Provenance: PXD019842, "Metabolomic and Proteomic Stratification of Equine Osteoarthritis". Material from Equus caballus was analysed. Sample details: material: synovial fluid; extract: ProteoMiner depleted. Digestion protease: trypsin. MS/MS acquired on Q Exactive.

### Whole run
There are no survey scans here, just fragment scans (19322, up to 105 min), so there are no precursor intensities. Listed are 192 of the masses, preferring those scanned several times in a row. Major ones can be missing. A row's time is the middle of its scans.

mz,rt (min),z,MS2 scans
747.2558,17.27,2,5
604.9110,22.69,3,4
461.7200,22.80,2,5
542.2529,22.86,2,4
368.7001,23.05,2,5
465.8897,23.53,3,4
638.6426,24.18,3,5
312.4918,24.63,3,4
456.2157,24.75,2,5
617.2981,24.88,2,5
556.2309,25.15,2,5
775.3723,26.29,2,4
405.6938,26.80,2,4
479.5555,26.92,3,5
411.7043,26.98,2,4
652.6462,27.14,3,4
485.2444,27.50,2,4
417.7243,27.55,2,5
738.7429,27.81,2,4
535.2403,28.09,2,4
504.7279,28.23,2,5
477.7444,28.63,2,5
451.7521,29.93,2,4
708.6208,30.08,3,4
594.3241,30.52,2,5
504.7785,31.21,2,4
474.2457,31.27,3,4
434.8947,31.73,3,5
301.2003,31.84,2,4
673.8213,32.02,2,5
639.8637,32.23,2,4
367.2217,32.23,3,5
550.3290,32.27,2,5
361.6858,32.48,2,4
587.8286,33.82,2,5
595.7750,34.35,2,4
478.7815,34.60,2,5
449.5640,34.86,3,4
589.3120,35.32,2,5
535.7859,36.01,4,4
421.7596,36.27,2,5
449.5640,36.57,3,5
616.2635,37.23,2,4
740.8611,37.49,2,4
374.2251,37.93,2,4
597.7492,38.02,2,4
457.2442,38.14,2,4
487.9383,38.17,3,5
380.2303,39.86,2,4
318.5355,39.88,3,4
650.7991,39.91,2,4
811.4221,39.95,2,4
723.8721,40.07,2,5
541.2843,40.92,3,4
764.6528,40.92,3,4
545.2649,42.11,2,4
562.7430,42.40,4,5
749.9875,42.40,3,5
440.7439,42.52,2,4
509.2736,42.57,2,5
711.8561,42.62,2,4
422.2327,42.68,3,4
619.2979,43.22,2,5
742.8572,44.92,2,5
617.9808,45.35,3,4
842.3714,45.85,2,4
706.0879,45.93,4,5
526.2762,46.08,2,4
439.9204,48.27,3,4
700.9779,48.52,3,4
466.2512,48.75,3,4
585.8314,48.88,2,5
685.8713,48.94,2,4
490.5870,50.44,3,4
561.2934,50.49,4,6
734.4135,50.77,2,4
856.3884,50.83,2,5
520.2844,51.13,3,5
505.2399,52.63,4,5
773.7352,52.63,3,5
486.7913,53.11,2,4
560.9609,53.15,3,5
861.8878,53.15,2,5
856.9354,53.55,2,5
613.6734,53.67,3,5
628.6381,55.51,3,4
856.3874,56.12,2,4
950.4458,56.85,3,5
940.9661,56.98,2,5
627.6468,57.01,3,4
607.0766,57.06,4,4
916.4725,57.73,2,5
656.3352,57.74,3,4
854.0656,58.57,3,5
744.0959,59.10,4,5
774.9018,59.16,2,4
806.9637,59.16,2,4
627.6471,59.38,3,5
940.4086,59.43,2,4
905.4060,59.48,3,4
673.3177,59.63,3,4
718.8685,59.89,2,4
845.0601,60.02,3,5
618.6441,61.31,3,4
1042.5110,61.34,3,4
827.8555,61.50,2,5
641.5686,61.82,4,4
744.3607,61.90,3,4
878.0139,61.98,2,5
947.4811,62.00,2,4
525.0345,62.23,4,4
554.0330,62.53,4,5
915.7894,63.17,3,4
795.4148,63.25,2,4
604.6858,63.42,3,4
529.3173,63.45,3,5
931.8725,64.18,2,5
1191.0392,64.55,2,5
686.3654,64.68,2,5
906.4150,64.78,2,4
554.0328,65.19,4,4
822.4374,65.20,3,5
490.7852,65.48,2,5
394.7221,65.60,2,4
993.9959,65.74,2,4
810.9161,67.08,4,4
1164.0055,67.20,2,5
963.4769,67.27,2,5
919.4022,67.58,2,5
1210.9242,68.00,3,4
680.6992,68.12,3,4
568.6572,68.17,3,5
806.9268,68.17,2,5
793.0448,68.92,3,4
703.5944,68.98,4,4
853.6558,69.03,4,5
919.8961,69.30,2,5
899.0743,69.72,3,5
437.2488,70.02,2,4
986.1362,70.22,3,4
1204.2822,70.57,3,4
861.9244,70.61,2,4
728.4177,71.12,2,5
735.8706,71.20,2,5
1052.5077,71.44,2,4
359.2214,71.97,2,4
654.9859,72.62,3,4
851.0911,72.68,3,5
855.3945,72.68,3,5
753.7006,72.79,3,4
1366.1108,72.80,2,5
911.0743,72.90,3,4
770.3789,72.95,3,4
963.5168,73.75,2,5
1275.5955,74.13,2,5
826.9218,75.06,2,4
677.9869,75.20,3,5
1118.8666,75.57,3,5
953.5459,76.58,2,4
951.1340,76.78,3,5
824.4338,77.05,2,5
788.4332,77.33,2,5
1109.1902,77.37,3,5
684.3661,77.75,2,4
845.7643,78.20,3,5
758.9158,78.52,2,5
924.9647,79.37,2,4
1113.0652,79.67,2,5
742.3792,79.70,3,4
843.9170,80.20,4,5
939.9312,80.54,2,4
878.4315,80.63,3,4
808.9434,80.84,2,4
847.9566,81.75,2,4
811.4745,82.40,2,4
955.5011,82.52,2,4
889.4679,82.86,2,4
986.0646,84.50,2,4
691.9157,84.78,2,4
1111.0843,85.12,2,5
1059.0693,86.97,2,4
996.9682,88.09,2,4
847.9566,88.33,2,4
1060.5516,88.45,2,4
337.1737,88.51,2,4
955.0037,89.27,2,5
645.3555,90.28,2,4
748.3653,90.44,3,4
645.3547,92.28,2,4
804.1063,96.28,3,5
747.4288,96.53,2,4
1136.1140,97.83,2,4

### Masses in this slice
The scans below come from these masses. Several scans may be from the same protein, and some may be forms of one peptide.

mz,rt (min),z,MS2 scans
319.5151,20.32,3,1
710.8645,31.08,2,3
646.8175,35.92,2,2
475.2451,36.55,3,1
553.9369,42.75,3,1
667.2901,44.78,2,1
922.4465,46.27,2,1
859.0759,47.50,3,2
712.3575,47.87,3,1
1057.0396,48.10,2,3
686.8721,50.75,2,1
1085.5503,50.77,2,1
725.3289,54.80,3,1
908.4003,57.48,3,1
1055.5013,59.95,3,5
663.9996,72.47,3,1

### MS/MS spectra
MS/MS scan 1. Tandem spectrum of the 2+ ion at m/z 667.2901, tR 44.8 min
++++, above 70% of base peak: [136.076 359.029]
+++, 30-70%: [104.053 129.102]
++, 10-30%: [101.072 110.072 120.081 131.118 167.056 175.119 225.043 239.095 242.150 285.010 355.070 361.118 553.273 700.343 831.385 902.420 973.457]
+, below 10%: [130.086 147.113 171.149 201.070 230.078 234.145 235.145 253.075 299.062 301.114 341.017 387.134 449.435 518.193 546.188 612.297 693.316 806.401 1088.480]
Peak identities: 175.12 is y1 +R; 553.27 is y4 +YTN; 700.34 is y5 +F; 831.39 is y6 +M; 902.42 is y7 +A; 973.46 is y8 +A; 1088.48 is y9 +D; 361.12 is b3 +MND; 301.11 is int(NDA); 104.05 is immonium M; 120.08 is immonium F; 136.08 is immonium Y
Interpretation: MNDAAMFYTNR - secure, 99%

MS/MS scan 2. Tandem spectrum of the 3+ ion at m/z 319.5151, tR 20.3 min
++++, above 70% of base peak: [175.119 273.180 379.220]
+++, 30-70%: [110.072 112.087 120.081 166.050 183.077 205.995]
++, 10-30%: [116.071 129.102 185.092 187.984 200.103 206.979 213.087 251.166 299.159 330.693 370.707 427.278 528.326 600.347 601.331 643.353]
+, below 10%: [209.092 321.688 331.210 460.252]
Peak identities: 175.12 is y1 +R; 273.18 is y4++ +TLR; 330.69 is y5++ +D; 379.22 is y6++ +P; 200.10 is b2 +AQ; 427.28 is y3-NH3; 528.33 is y4-NH3; 643.35 is y5-NH3; 321.69 is y5-H2O++; 370.71 is y6-NH3++; 183.08 is b2-NH3; 185.09 is int(PD-CO); 213.09 is int(PD); 112.09 is immonium R-NH3
Interpretation: AQPDTLRR - secure, 99%

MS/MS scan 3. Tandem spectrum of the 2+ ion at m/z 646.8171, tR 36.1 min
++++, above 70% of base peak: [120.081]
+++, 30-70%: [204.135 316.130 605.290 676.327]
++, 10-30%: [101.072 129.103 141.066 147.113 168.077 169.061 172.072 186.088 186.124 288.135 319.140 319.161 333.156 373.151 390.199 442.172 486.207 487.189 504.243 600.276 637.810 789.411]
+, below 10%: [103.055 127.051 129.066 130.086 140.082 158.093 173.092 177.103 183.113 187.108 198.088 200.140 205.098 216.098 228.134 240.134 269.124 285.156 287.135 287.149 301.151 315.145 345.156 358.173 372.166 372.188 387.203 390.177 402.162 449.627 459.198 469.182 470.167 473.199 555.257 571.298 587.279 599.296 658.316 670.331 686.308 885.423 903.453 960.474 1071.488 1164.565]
Peak identities: 147.11 is y1 +K; 204.14 is y2 +G; 319.16 is y3 +D; 390.20 is y4 +A; 504.24 is y5 +N; 605.29 is y6 +T; 676.33 is y7 +A; 789.41 is y8 +I; 903.45 is y9 +N; 960.47 is y10 +G; 1164.57 is y12 +GF; 186.09 is b2 +QG; 333.16 is b3 +F; 390.18 is b4 +G; 129.10 is y1-H2O; 130.09 is y1-NH3; 186.12 is y2-H2O; 187.11 is y2-NH3; 301.15 is y3-H2O; 372.19 is y4-H2O; 587.28 is y6-H2O; 658.32 is y7-H2O; 168.08 is b2-H2O; 169.06 is b2-NH3; 315.15 is b3-H2O; 316.13 is b3-NH3; 372.17 is b4-H2O; 373.15 is b4-NH3; 486.21 is b5-H2O; 487.19 is b5-NH3; 599.30 is b6-H2O; 600.28 is b6-NH3; 670.33 is b7-H2O; 885.42 is b9-H2O; 1071.49 is b11-H2O; 101.07 is a1; 158.09 is a2; 637.81 is precursor-H2O++; 172.07 is int(GN); 173.09 is int(AT); 177.10 is int(GF-CO); 198.09 is int(TN-H2O); 200.14 is int(NI-CO); 205.10 is int(GF); 216.10 is int(TN); 228.13 is int(NI); 269.12 is int(ATN-H2O); 285.16 is int(GNI); 287.14 is int(ATN); 319.14 is int(FGN); 358.17 is int(ATNA); 402.16 is int(TNAD); 120.08 is immonium F
Interpretation: QGFGNIATNADGK - secure, 99%

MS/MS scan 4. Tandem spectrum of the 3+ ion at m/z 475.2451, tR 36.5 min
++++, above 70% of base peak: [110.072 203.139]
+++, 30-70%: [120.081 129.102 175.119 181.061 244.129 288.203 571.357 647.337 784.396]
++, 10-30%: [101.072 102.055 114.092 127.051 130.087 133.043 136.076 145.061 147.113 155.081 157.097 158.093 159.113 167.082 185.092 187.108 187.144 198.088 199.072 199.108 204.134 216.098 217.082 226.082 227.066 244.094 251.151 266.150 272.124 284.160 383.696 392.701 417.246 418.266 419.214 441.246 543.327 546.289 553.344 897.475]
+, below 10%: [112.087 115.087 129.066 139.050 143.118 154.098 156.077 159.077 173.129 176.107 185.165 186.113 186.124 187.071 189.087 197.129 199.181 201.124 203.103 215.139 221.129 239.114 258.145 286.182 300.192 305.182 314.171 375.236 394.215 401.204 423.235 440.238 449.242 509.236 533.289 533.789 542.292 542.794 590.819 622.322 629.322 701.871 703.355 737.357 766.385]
Peak identities: 175.12 is y1 +R; 288.20 is y2 +L; 417.25 is y3 +E; 546.29 is y4 +E; 647.34 is y5 +T; 784.40 is y6 +H; 392.70 is y6++; 897.48 is y7 +L; 449.24 is y7++; 542.29 is y9++ +SV; 590.82 is y10++ +P; 394.22 is y10+++; 244.09 is b2 +QD; 158.09 is y1-NH3; 629.32 is y5-H2O; 766.39 is y6-H2O; 383.70 is y6-H2O++; 440.24 is y7-H2O++; 533.29 is y9-H2O++; 226.08 is b2-H2O; 227.07 is b2-NH3; 509.24 is b5-H2O; 622.32 is b6-H2O; 101.07 is a1; 216.10 is a2; 266.15 is int(PSV-H2O); 284.16 is int(PSV); 300.19 is int(SVL); 102.06 is immonium E; 110.07 is immonium H; 112.09 is immonium R-NH3; 533.79 is y9-H2O++ isotope; 542.79 is y9++ isotope
Interpretation: QDPSVLHTEELR - secure, 99%

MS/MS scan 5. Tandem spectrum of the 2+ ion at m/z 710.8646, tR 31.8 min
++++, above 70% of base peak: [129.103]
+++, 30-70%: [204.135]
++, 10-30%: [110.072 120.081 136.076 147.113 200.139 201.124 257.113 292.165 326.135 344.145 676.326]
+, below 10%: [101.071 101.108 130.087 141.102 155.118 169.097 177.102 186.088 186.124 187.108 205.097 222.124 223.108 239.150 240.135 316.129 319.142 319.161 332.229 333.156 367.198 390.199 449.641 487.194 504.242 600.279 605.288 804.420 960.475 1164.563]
Compared with scan 3, the neutral mass is about 128.10 Da heavier. Recurring here: scan 3's y2, y3, y4, y5, y6, y7, y10 and y12.
Peak identities: 147.11 is y1 +K; 204.14 is y2 +G; 319.16 is y3 +D; 390.20 is y4 +A; 504.24 is y5 +N; 605.29 is y6 +T; 676.33 is y7 +A; 960.48 is y10 +GNI; 1164.56 is y12 +GF; 129.10 is y1-H2O; 130.09 is y1-NH3; 186.12 is y2-H2O; 187.11 is y2-NH3; 239.15 is b2-H2O; 240.14 is b2-NH3; 101.11 is a1; 319.14 is int(FGN); 333.16 is int(QGF); 101.07 is immonium Q; 120.08 is immonium F
Interpretation: KQGFGNIATNADGK - secure, 99%

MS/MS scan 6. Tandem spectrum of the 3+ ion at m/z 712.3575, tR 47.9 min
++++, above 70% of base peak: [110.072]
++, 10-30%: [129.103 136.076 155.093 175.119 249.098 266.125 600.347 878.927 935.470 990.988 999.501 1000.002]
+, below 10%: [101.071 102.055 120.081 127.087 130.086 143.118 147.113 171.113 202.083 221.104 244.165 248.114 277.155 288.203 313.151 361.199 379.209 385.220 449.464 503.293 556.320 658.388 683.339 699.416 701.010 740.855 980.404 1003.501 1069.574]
Peak identities: 175.12 is y1 +R; 288.20 is y2 +I; 503.29 is y4 +TN; 600.35 is y5 +P; 699.42 is y6 +V; 683.34 is y12++; 740.86 is y13++ +D; 878.93 is y15++ +YI; 935.47 is y16++ +L; 999.50 is y17++ +Q; 266.13 is b2 +HQ; 379.21 is b3 +L; 385.22 is y3-NH3; 990.99 is y17-NH3++; 248.11 is b2-H2O; 249.10 is b2-NH3; 361.20 is b3-H2O; 202.08 is int(NS); 277.16 is int(LY); 313.15 is int(PTN); 101.07 is immonium Q; 110.07 is immonium H; 136.08 is immonium Y; 1000.00 is y17++ isotope
Interpretation: HQLYIDETVNSNVPTNIR + a sodium ion in place of a proton (+21.982 Da) (site open) - probable, 90%

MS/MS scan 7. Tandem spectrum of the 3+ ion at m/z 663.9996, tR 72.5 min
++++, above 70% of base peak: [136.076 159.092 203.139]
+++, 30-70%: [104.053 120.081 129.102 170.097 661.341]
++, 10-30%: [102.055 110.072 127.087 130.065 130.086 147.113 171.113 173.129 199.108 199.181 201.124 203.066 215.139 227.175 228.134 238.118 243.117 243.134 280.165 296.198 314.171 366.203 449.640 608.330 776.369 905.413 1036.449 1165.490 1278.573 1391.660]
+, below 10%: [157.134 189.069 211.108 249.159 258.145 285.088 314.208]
Peak identities: 147.11 is y1 +K; 661.34 is y5; 776.37 is y6 +D; 905.41 is y7 +E; 1036.45 is y8 +M; 1165.49 is y9 +E; 1278.57 is y10 +I; 1391.66 is y11 +L; 189.07 is b2 +MG; 129.10 is y1-H2O; 130.09 is y1-NH3; 296.20 is int(TVL-H2O); 314.21 is int(TVL); 102.06 is immonium E; 104.05 is immonium M; 159.09 is immonium W
Interpretation: MGPTVLLIEMEDWRGDK - secure, 99%

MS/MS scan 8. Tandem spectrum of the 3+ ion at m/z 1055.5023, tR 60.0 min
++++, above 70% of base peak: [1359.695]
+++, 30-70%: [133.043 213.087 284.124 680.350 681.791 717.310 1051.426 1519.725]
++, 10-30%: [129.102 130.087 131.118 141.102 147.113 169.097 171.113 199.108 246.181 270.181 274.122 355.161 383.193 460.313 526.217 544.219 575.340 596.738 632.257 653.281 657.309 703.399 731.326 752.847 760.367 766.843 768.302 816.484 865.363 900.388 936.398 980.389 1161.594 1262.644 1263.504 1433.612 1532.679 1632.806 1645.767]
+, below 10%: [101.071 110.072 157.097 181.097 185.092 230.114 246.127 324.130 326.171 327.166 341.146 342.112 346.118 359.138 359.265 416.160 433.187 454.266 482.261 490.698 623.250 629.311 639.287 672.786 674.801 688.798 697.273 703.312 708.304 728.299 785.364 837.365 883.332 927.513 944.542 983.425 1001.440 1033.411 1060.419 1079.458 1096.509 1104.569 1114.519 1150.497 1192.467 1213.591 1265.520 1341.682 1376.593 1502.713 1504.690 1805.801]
Peak identities: 147.11 is y1 +K; 246.18 is y2 +V; 359.27 is y3 +L; 460.31 is y4 +T; 575.34 is y5 +D; 703.40 is y6 +Q; 816.48 is y7 +L; 944.54 is y8 +Q; 1104.57 is y9 +C[Carbamidomethyl]; 1161.59 is y10 +G; 1262.64 is y11 +T; 1359.70 is y12 +P; 680.35 is y12++; 1519.73 is y13 +C[Carbamidomethyl]; 760.37 is y13++; 1632.81 is y14 +L; 169.10 is b2 +AP; 284.12 is b3 +D; 355.16 is b4 +A; 728.30 is b8; 865.36 is b9 +H; 433.19 is b9++; 936.40 is b10 +A; 1051.43 is b11 +D; 526.22 is b11++; 1263.50 is b13 +PD; 632.26 is b13++; 1376.59 is b14 +L; 688.80 is b14++; 1433.61 is b15 +G; 717.31 is b15++; 1532.68 is b16 +V; 766.84 is b16++; 1645.77 is b17 +L; 1805.80 is b18 +C[Carbamidomethyl]; 129.10 is y1-H2O; 130.09 is y1-NH3; 927.51 is y8-NH3; 1341.68 is y12-H2O; 1033.41 is b11-H2O; 623.25 is b13-H2O++; 708.30 is b15-H2O++; 141.10 is a2; 327.17 is a4; 837.37 is a9; 1504.69 is a16; 157.10 is int(GV); 171.11 is int(LG); 181.10 is int(PT-H2O); 185.09 is int(PD-CO); 199.11 is int(PT); 213.09 is int(PD); 246.13 is int(LC[Carbamidomethyl]-CO); 270.18 is int(LGV); 274.12 is int(LC[Carbamidomethyl]); 324.13 is int(HAD); 326.17 is int(PDL); 341.15 is int(PDAG); 346.12 is int(GC[Carbamidomethyl]Q); 359.14 is int(C[Carbamidomethyl]PT); 383.19 is int(PDLG); 416.16 is int(C[Carbamidomethyl]PTG); 482.26 is int(PDLGV); 544.22 is int(PTGC[Carbamidomethyl]Q); 101.07 is immonium Q; 110.07 is immonium H; 133.04 is immonium C(cam)
Interpretation: APDAGGC[Carbamidomethyl]VHADPDLGVLC[Carbamidomethyl]PTGC[Carbamidomethyl]QLQDTLVK - secure, 99%

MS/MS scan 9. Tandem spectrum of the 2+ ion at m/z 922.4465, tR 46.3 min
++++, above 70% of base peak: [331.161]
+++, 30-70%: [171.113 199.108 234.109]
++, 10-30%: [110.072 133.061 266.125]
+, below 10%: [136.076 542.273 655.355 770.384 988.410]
Peak identities: 133.06 is y1 +N; 234.11 is y2 +T; 331.16 is y3 +P; 266.13 is b2 +HQ; 542.27 is b4 +LY; 655.36 is b5 +I; 770.38 is b6 +D; 171.11 is int(PT-CO); 199.11 is int(PT); 110.07 is immonium H; 136.08 is immonium Y
Interpretation: HQLYIDETVNSNVPTN - probable, 90%

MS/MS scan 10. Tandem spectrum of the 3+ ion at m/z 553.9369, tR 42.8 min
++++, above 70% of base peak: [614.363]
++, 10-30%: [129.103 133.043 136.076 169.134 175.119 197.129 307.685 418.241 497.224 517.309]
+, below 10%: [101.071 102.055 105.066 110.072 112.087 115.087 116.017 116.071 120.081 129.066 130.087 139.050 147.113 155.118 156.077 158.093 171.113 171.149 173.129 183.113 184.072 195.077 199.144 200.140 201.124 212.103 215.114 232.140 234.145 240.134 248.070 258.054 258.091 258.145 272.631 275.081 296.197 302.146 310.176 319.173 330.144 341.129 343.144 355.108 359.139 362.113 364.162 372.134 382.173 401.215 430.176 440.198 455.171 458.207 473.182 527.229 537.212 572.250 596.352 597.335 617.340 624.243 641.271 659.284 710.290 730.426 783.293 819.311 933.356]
Peak identities: 175.12 is y1 +R; 232.14 is y2 +G; 319.17 is y3 +S; 418.24 is y4 +V; 517.31 is y5 +V; 614.36 is y6 +P; 307.69 is y6++; 212.10 is b2 +NP; 372.13 is b3 +C[Carbamidomethyl]; 473.18 is b4 +T; 572.25 is b5 +V; 659.28 is b6 +S; 819.31 is b7 +C[Carbamidomethyl]; 933.36 is b8 +N; 158.09 is y1-NH3; 215.11 is y2-NH3; 302.15 is y3-NH3; 401.22 is y4-NH3; 596.35 is y6-H2O; 597.34 is y6-NH3; 195.08 is b2-NH3; 355.11 is b3-NH3; 455.17 is b4-H2O; 641.27 is b6-H2O; 169.13 is int(PV-CO); 171.15 is int(VV-CO); 173.13 is int(TV-CO); 183.11 is int(TV-H2O); 197.13 is int(PV); 199.14 is int(VV); 201.12 is int(TV); 248.07 is int(SC[Carbamidomethyl]); 258.09 is int(PC[Carbamidomethyl]); 275.08 is int(C[Carbamidomethyl]N); 296.20 is int(PVV); 341.13 is int(PC[Carbamidomethyl]T-H2O); 359.14 is int(PC[Carbamidomethyl]T); 362.11 is int(SC[Carbamidomethyl]N); 458.21 is int(PC[Carbamidomethyl]TV); 112.09 is immonium R-NH3; 133.04 is immonium C(cam)
Interpretation: NPC[Carbamidomethyl]TVSC[Carbamidomethyl]NIPVVSGR - secure, 99%

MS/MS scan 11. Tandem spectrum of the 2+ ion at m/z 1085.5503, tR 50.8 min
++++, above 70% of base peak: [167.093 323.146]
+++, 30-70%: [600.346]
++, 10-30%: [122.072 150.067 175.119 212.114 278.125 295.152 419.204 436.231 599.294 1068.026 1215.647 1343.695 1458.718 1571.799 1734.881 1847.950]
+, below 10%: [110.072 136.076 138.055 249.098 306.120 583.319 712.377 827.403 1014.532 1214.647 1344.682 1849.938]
Peak identities: 175.12 is y1 +R; 600.35 is y5; 1014.53 is y9; 1214.65 is y11 +TV; 1343.70 is y12 +E; 1458.72 is y13 +D; 1571.80 is y14 +I; 1847.95 is y16 +LY; 323.15 is b2 +[Carbamidomethyl]-HQ; 436.23 is b3 +L; 599.29 is b4 +Y; 712.38 is b5 +I; 827.40 is b6 +D; 583.32 is y5-NH3; 306.12 is b2-NH3; 419.20 is b3-NH3; 167.09 is a1; 295.15 is a2; 110.07 is immonium H; 136.08 is immonium Y
Interpretation: [Carbamidomethyl]-HQLYIDETVNSNVPTNIR - favoured, 65%; else H[Carbamidomethyl]QLYIDETVNSNVPTNIR - outside chance, 10%; else other - outside chance, 25%
These differ only in where the modification sits.

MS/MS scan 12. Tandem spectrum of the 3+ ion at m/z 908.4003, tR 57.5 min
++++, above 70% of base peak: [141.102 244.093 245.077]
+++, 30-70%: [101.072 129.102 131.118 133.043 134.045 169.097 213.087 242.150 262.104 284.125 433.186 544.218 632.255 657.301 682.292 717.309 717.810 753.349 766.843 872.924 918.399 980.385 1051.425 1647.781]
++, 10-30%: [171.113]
Relative to scan 8, the neutral mass is about 441.31 Da lighter. Shared peaks include scan 8's b2, b3, b9++, b11, b13++, b15++ and b16++. Moved by the same mass: that scan's y12 to 918.40 (y8 here).
Peak identities: 134.05 is y1 +D; 262.10 is y2 +Q; 918.40 is y8; 169.10 is b2 +AP; 284.13 is b3 +D; 433.19 is b9++; 1051.43 is b11 +AD; 632.26 is b13++ +PD; 717.31 is b15++ +LG; 766.84 is b16++ +V; 244.09 is y2-H2O; 245.08 is y2-NH3; 141.10 is a2; 171.11 is int(LG); 213.09 is int(PD); 242.15 is int(QL); 544.22 is int(PTGC[Carbamidomethyl]Q); 657.30 is int(PTGC[Carbamidomethyl]QL); 101.07 is immonium Q; 133.04 is immonium C(cam); 717.81 is b15++ isotope
Interpretation: APDAGGC[Carbamidomethyl]VHADPDLGVLC[Carbamidomethyl]PTGC[Carbamidomethyl]QLQD - probable, 90%

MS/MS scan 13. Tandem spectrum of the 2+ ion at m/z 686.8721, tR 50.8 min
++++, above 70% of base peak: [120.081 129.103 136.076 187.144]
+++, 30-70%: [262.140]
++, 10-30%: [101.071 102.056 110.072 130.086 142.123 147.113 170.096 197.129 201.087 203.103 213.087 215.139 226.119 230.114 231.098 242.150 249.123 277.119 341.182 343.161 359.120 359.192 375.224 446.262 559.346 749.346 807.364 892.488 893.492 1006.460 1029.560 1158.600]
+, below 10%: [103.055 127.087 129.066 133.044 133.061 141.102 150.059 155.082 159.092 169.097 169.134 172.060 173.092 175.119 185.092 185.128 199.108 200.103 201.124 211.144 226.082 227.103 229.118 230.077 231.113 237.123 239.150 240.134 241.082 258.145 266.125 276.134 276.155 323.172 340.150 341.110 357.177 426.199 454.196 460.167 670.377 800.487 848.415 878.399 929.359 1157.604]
Peak identities: 147.11 is y1 +K; 262.14 is y2 +D; 375.22 is y3 +L; 446.26 is y4 +A; 559.35 is y5 +I; 800.49 is y7 +IQ; 1029.56 is y9 +ND; 1158.60 is y10 +E; 215.14 is b2 +IT; 129.10 is y1-H2O; 130.09 is y1-NH3; 670.38 is y6-NH3; 197.13 is b2-H2O; 187.14 is a2; 341.11 is int(END-H2O); 343.16 is int(NDI); 357.18 is int(DIQ); 359.12 is int(END); 460.17 is int(TEND); 101.07 is immonium Q; 102.06 is immonium E
Interpretation: ITENDIQIALDK - secure, 99%

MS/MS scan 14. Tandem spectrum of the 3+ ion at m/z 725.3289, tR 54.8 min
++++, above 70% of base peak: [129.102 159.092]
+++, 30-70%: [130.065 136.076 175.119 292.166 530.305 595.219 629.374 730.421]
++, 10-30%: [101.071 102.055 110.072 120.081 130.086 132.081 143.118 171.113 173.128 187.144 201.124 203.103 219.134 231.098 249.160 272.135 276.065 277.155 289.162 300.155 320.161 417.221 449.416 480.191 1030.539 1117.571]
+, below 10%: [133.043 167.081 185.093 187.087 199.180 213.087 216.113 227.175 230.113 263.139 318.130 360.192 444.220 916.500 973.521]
Peak identities: 175.12 is y1 +R; 289.16 is y2 +N; 417.22 is y3 +Q; 530.31 is y4 +I; 629.37 is y5 +V; 730.42 is y6 +T; 916.50 is y7 +W; 973.52 is y8 +G; 1030.54 is y9 +G; 1117.57 is y10 +S; 320.16 is b2 +[Carbamidomethyl]-VY; 480.19 is b3 +C[Carbamidomethyl]; 595.22 is b4 +D; 272.14 is y2-NH3; 129.10 is a1; 292.17 is a2; 173.13 is int(TV-CO); 185.09 is int(TT-H2O); 201.12 is int(TV); 203.10 is int(TT); 213.09 is int(TE-H2O); 231.10 is int(TE); 276.07 is int(C[Carbamidomethyl]D); 318.13 is int(TES); 101.07 is immonium Q; 102.06 is immonium E; 133.04 is immonium C(cam); 136.08 is immonium Y; 159.09 is immonium W
Interpretation: [Carbamidomethyl]-VYC[Carbamidomethyl]DMTTESGGWTVIQNR - favoured, 75%; else other - outside chance, 25%

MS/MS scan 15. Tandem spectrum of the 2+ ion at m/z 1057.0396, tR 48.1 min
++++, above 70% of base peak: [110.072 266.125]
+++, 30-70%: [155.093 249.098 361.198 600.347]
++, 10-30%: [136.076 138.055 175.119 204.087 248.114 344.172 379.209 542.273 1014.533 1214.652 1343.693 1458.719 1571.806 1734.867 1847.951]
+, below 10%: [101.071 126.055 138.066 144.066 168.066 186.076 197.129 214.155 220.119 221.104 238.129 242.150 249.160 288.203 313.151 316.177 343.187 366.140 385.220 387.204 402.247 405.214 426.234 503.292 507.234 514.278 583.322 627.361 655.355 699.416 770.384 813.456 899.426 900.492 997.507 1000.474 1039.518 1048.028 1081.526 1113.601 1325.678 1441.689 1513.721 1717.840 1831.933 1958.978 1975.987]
Compared with scan 6, this peptide measures about 21.99 Da lighter. Shared peaks include scan 6's b2, b3, y1, y2, y4, y5 and y6.
Peak identities: 175.12 is y1 +R; 288.20 is y2 +I; 402.25 is y3 +N; 503.29 is y4 +T; 600.35 is y5 +P; 699.42 is y6 +V; 813.46 is y7 +N; 900.49 is y8 +S; 1014.53 is y9 +N; 1113.60 is y10 +V; 1214.65 is y11 +T; 1343.69 is y12 +E; 1458.72 is y13 +D; 1571.81 is y14 +I; 1734.87 is y15 +Y; 1847.95 is y16 +L; 266.13 is b2 +HQ; 379.21 is b3 +L; 542.27 is b4 +Y; 655.36 is b5 +I; 770.38 is b6 +D; 899.43 is b7 +E; 1000.47 is b8 +T; 1513.72 is b13; 385.22 is y3-NH3; 583.32 is y5-NH3; 997.51 is y9-NH3; 1325.68 is y12-H2O; 1441.69 is y13-NH3; 1717.84 is y15-NH3; 1958.98 is y17-NH3; 248.11 is b2-H2O; 249.10 is b2-NH3; 361.20 is b3-H2O; 1081.53 is b9-H2O; 238.13 is a2; 514.28 is a4; 627.36 is a5; 1048.03 is precursor-H2O++; 197.13 is int(VP); 214.16 is int(QL-CO); 242.15 is int(QL); 313.15 is int(PTN); 405.21 is int(QLY); 426.23 is int(PTNI); 101.07 is immonium Q; 110.07 is immonium H; 136.08 is immonium Y
Interpretation: HQLYIDETVNSNVPTNIR - secure, 99%

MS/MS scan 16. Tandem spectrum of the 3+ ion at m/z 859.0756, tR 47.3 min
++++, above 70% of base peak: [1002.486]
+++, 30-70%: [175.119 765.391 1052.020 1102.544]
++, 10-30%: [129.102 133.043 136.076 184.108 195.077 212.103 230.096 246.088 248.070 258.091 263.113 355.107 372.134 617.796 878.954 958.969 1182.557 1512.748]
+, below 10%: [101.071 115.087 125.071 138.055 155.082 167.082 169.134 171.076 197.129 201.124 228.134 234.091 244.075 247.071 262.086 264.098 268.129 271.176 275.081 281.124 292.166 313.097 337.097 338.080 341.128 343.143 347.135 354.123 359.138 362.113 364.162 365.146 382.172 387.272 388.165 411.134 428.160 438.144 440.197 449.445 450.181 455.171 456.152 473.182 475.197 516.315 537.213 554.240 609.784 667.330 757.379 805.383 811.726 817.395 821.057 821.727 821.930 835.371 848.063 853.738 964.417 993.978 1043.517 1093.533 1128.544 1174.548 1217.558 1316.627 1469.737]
Against scan 10, the neutral mass is about 915.42 Da heavier. The peaks in common include scan 10's b2, b3, b4 and y1. Shifted by that mass, divided by the ion's charge: scan 10's y6++ to 765.39 (y13++ here).
Peak identities: 175.12 is y1 +R; 387.27 is y3 +VI; 516.32 is y4 +E; 805.38 is y6 +C[Carbamidomethyl]E; 617.80 is y10++; 667.33 is y11++ +V; 765.39 is y13++ +PV; 821.93 is y14++ +I; 878.95 is y15++ +N; 958.97 is y16++ +C[Carbamidomethyl]; 1002.49 is y17++ +S; 1052.02 is y18++ +V; 1102.54 is y19++ +T; 1182.56 is y20++ +C[Carbamidomethyl]; 821.06 is y21+++ +P; 212.10 is b2 +NP; 372.13 is b3 +C[Carbamidomethyl]; 473.18 is b4 +T; 271.18 is y2-NH3; 1217.56 is y10-NH3; 1316.63 is y11-NH3; 1512.75 is y13-NH3; 993.98 is y17-NH3++; 1093.53 is y19-H2O++; 195.08 is b2-NH3; 354.12 is b3-H2O; 355.11 is b3-NH3; 455.17 is b4-H2O; 456.15 is b4-NH3; 554.24 is b5-H2O; 184.11 is a2; 169.13 is int(PV-CO); 197.13 is int(PV); 201.12 is int(TV); 228.13 is int(NI); 230.10 is int(PC[Carbamidomethyl]-CO); 234.09 is int(C[Carbamidomethyl]T-CO); 244.08 is int(C[Carbamidomethyl]T-H2O); 248.07 is int(SC[Carbamidomethyl]); 258.09 is int(PC[Carbamidomethyl]); 262.09 is int(C[Carbamidomethyl]T); 275.08 is int(C[Carbamidomethyl]N); 341.13 is int(PC[Carbamidomethyl]T-H2O); 359.14 is int(PC[Carbamidomethyl]T); 362.11 is int(SC[Carbamidomethyl]N); 388.17 is int(C[Carbamidomethyl]NI); 475.20 is int(SC[Carbamidomethyl]NI); 133.04 is immonium C(cam)
Interpretation: NPC[Carbamidomethyl]TVSC[Carbamidomethyl]NIPVVSGREC[Carbamidomethyl]EEVIR - secure, 99%

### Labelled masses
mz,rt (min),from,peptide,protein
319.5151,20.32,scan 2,AQPDTLRR,RHOG
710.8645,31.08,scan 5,KQGFGNIATNADGK,FGB
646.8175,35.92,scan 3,QGFGNIATNADGK,FGB
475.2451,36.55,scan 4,QDPSVLHTEELR,Hsc70-interacting protein-like protein (A0A3Q2HLY5)
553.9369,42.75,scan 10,NPC[Carbamidomethyl]TVSC[Carbamidomethyl]NIPVVSGR,FGB
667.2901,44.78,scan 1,MNDAAMFYTNR,Adenylyl cyclase-associated protein (A0A9L0R5P4)
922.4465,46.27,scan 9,HQLYIDETVNSNVPTN,FGB
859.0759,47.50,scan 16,NPC[Carbamidomethyl]TVSC[Carbamidomethyl]NIPVVSGREC[Carbamidomethyl]EEVIR,FGB
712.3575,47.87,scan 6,HQLYIDETVNSNVPTNIR with a sodium ion in place of a proton (+21.982 Da) (unlocalised),FGB
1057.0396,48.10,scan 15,HQLYIDETVNSNVPTNIR,FGB
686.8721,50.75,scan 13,ITENDIQIALDK,APOB
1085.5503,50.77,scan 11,[Carbamidomethyl]-HQLYIDETVNSNVPTNIR (uncertain),"FGB, if the peptide is right"
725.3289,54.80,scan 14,[Carbamidomethyl]-VYC[Carbamidomethyl]DMTTESGGWTVIQNR (uncertain),"FGB, if the peptide is right"
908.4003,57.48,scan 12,APDAGGC[Carbamidomethyl]VHADPDLGVLC[Carbamidomethyl]PTGC[Carbamidomethyl]QLQD,FGB
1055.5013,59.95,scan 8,APDAGGC[Carbamidomethyl]VHADPDLGVLC[Carbamidomethyl]PTGC[Carbamidomethyl]QLQDTLVK,FGB
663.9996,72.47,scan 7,MGPTVLLIEMEDWRGDK,FGB

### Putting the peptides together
- Scans 3, 5, 6, 7, 8, 9, 10, 12, 15 and 16: 9 peptides of Fibrinogen beta chain (FGB, F6PH38). These scans cover residues 93-122, 183-200, 229-250, 304-317 and 339-355 of its 495 residues. Scans 11 and 14 may belong here too.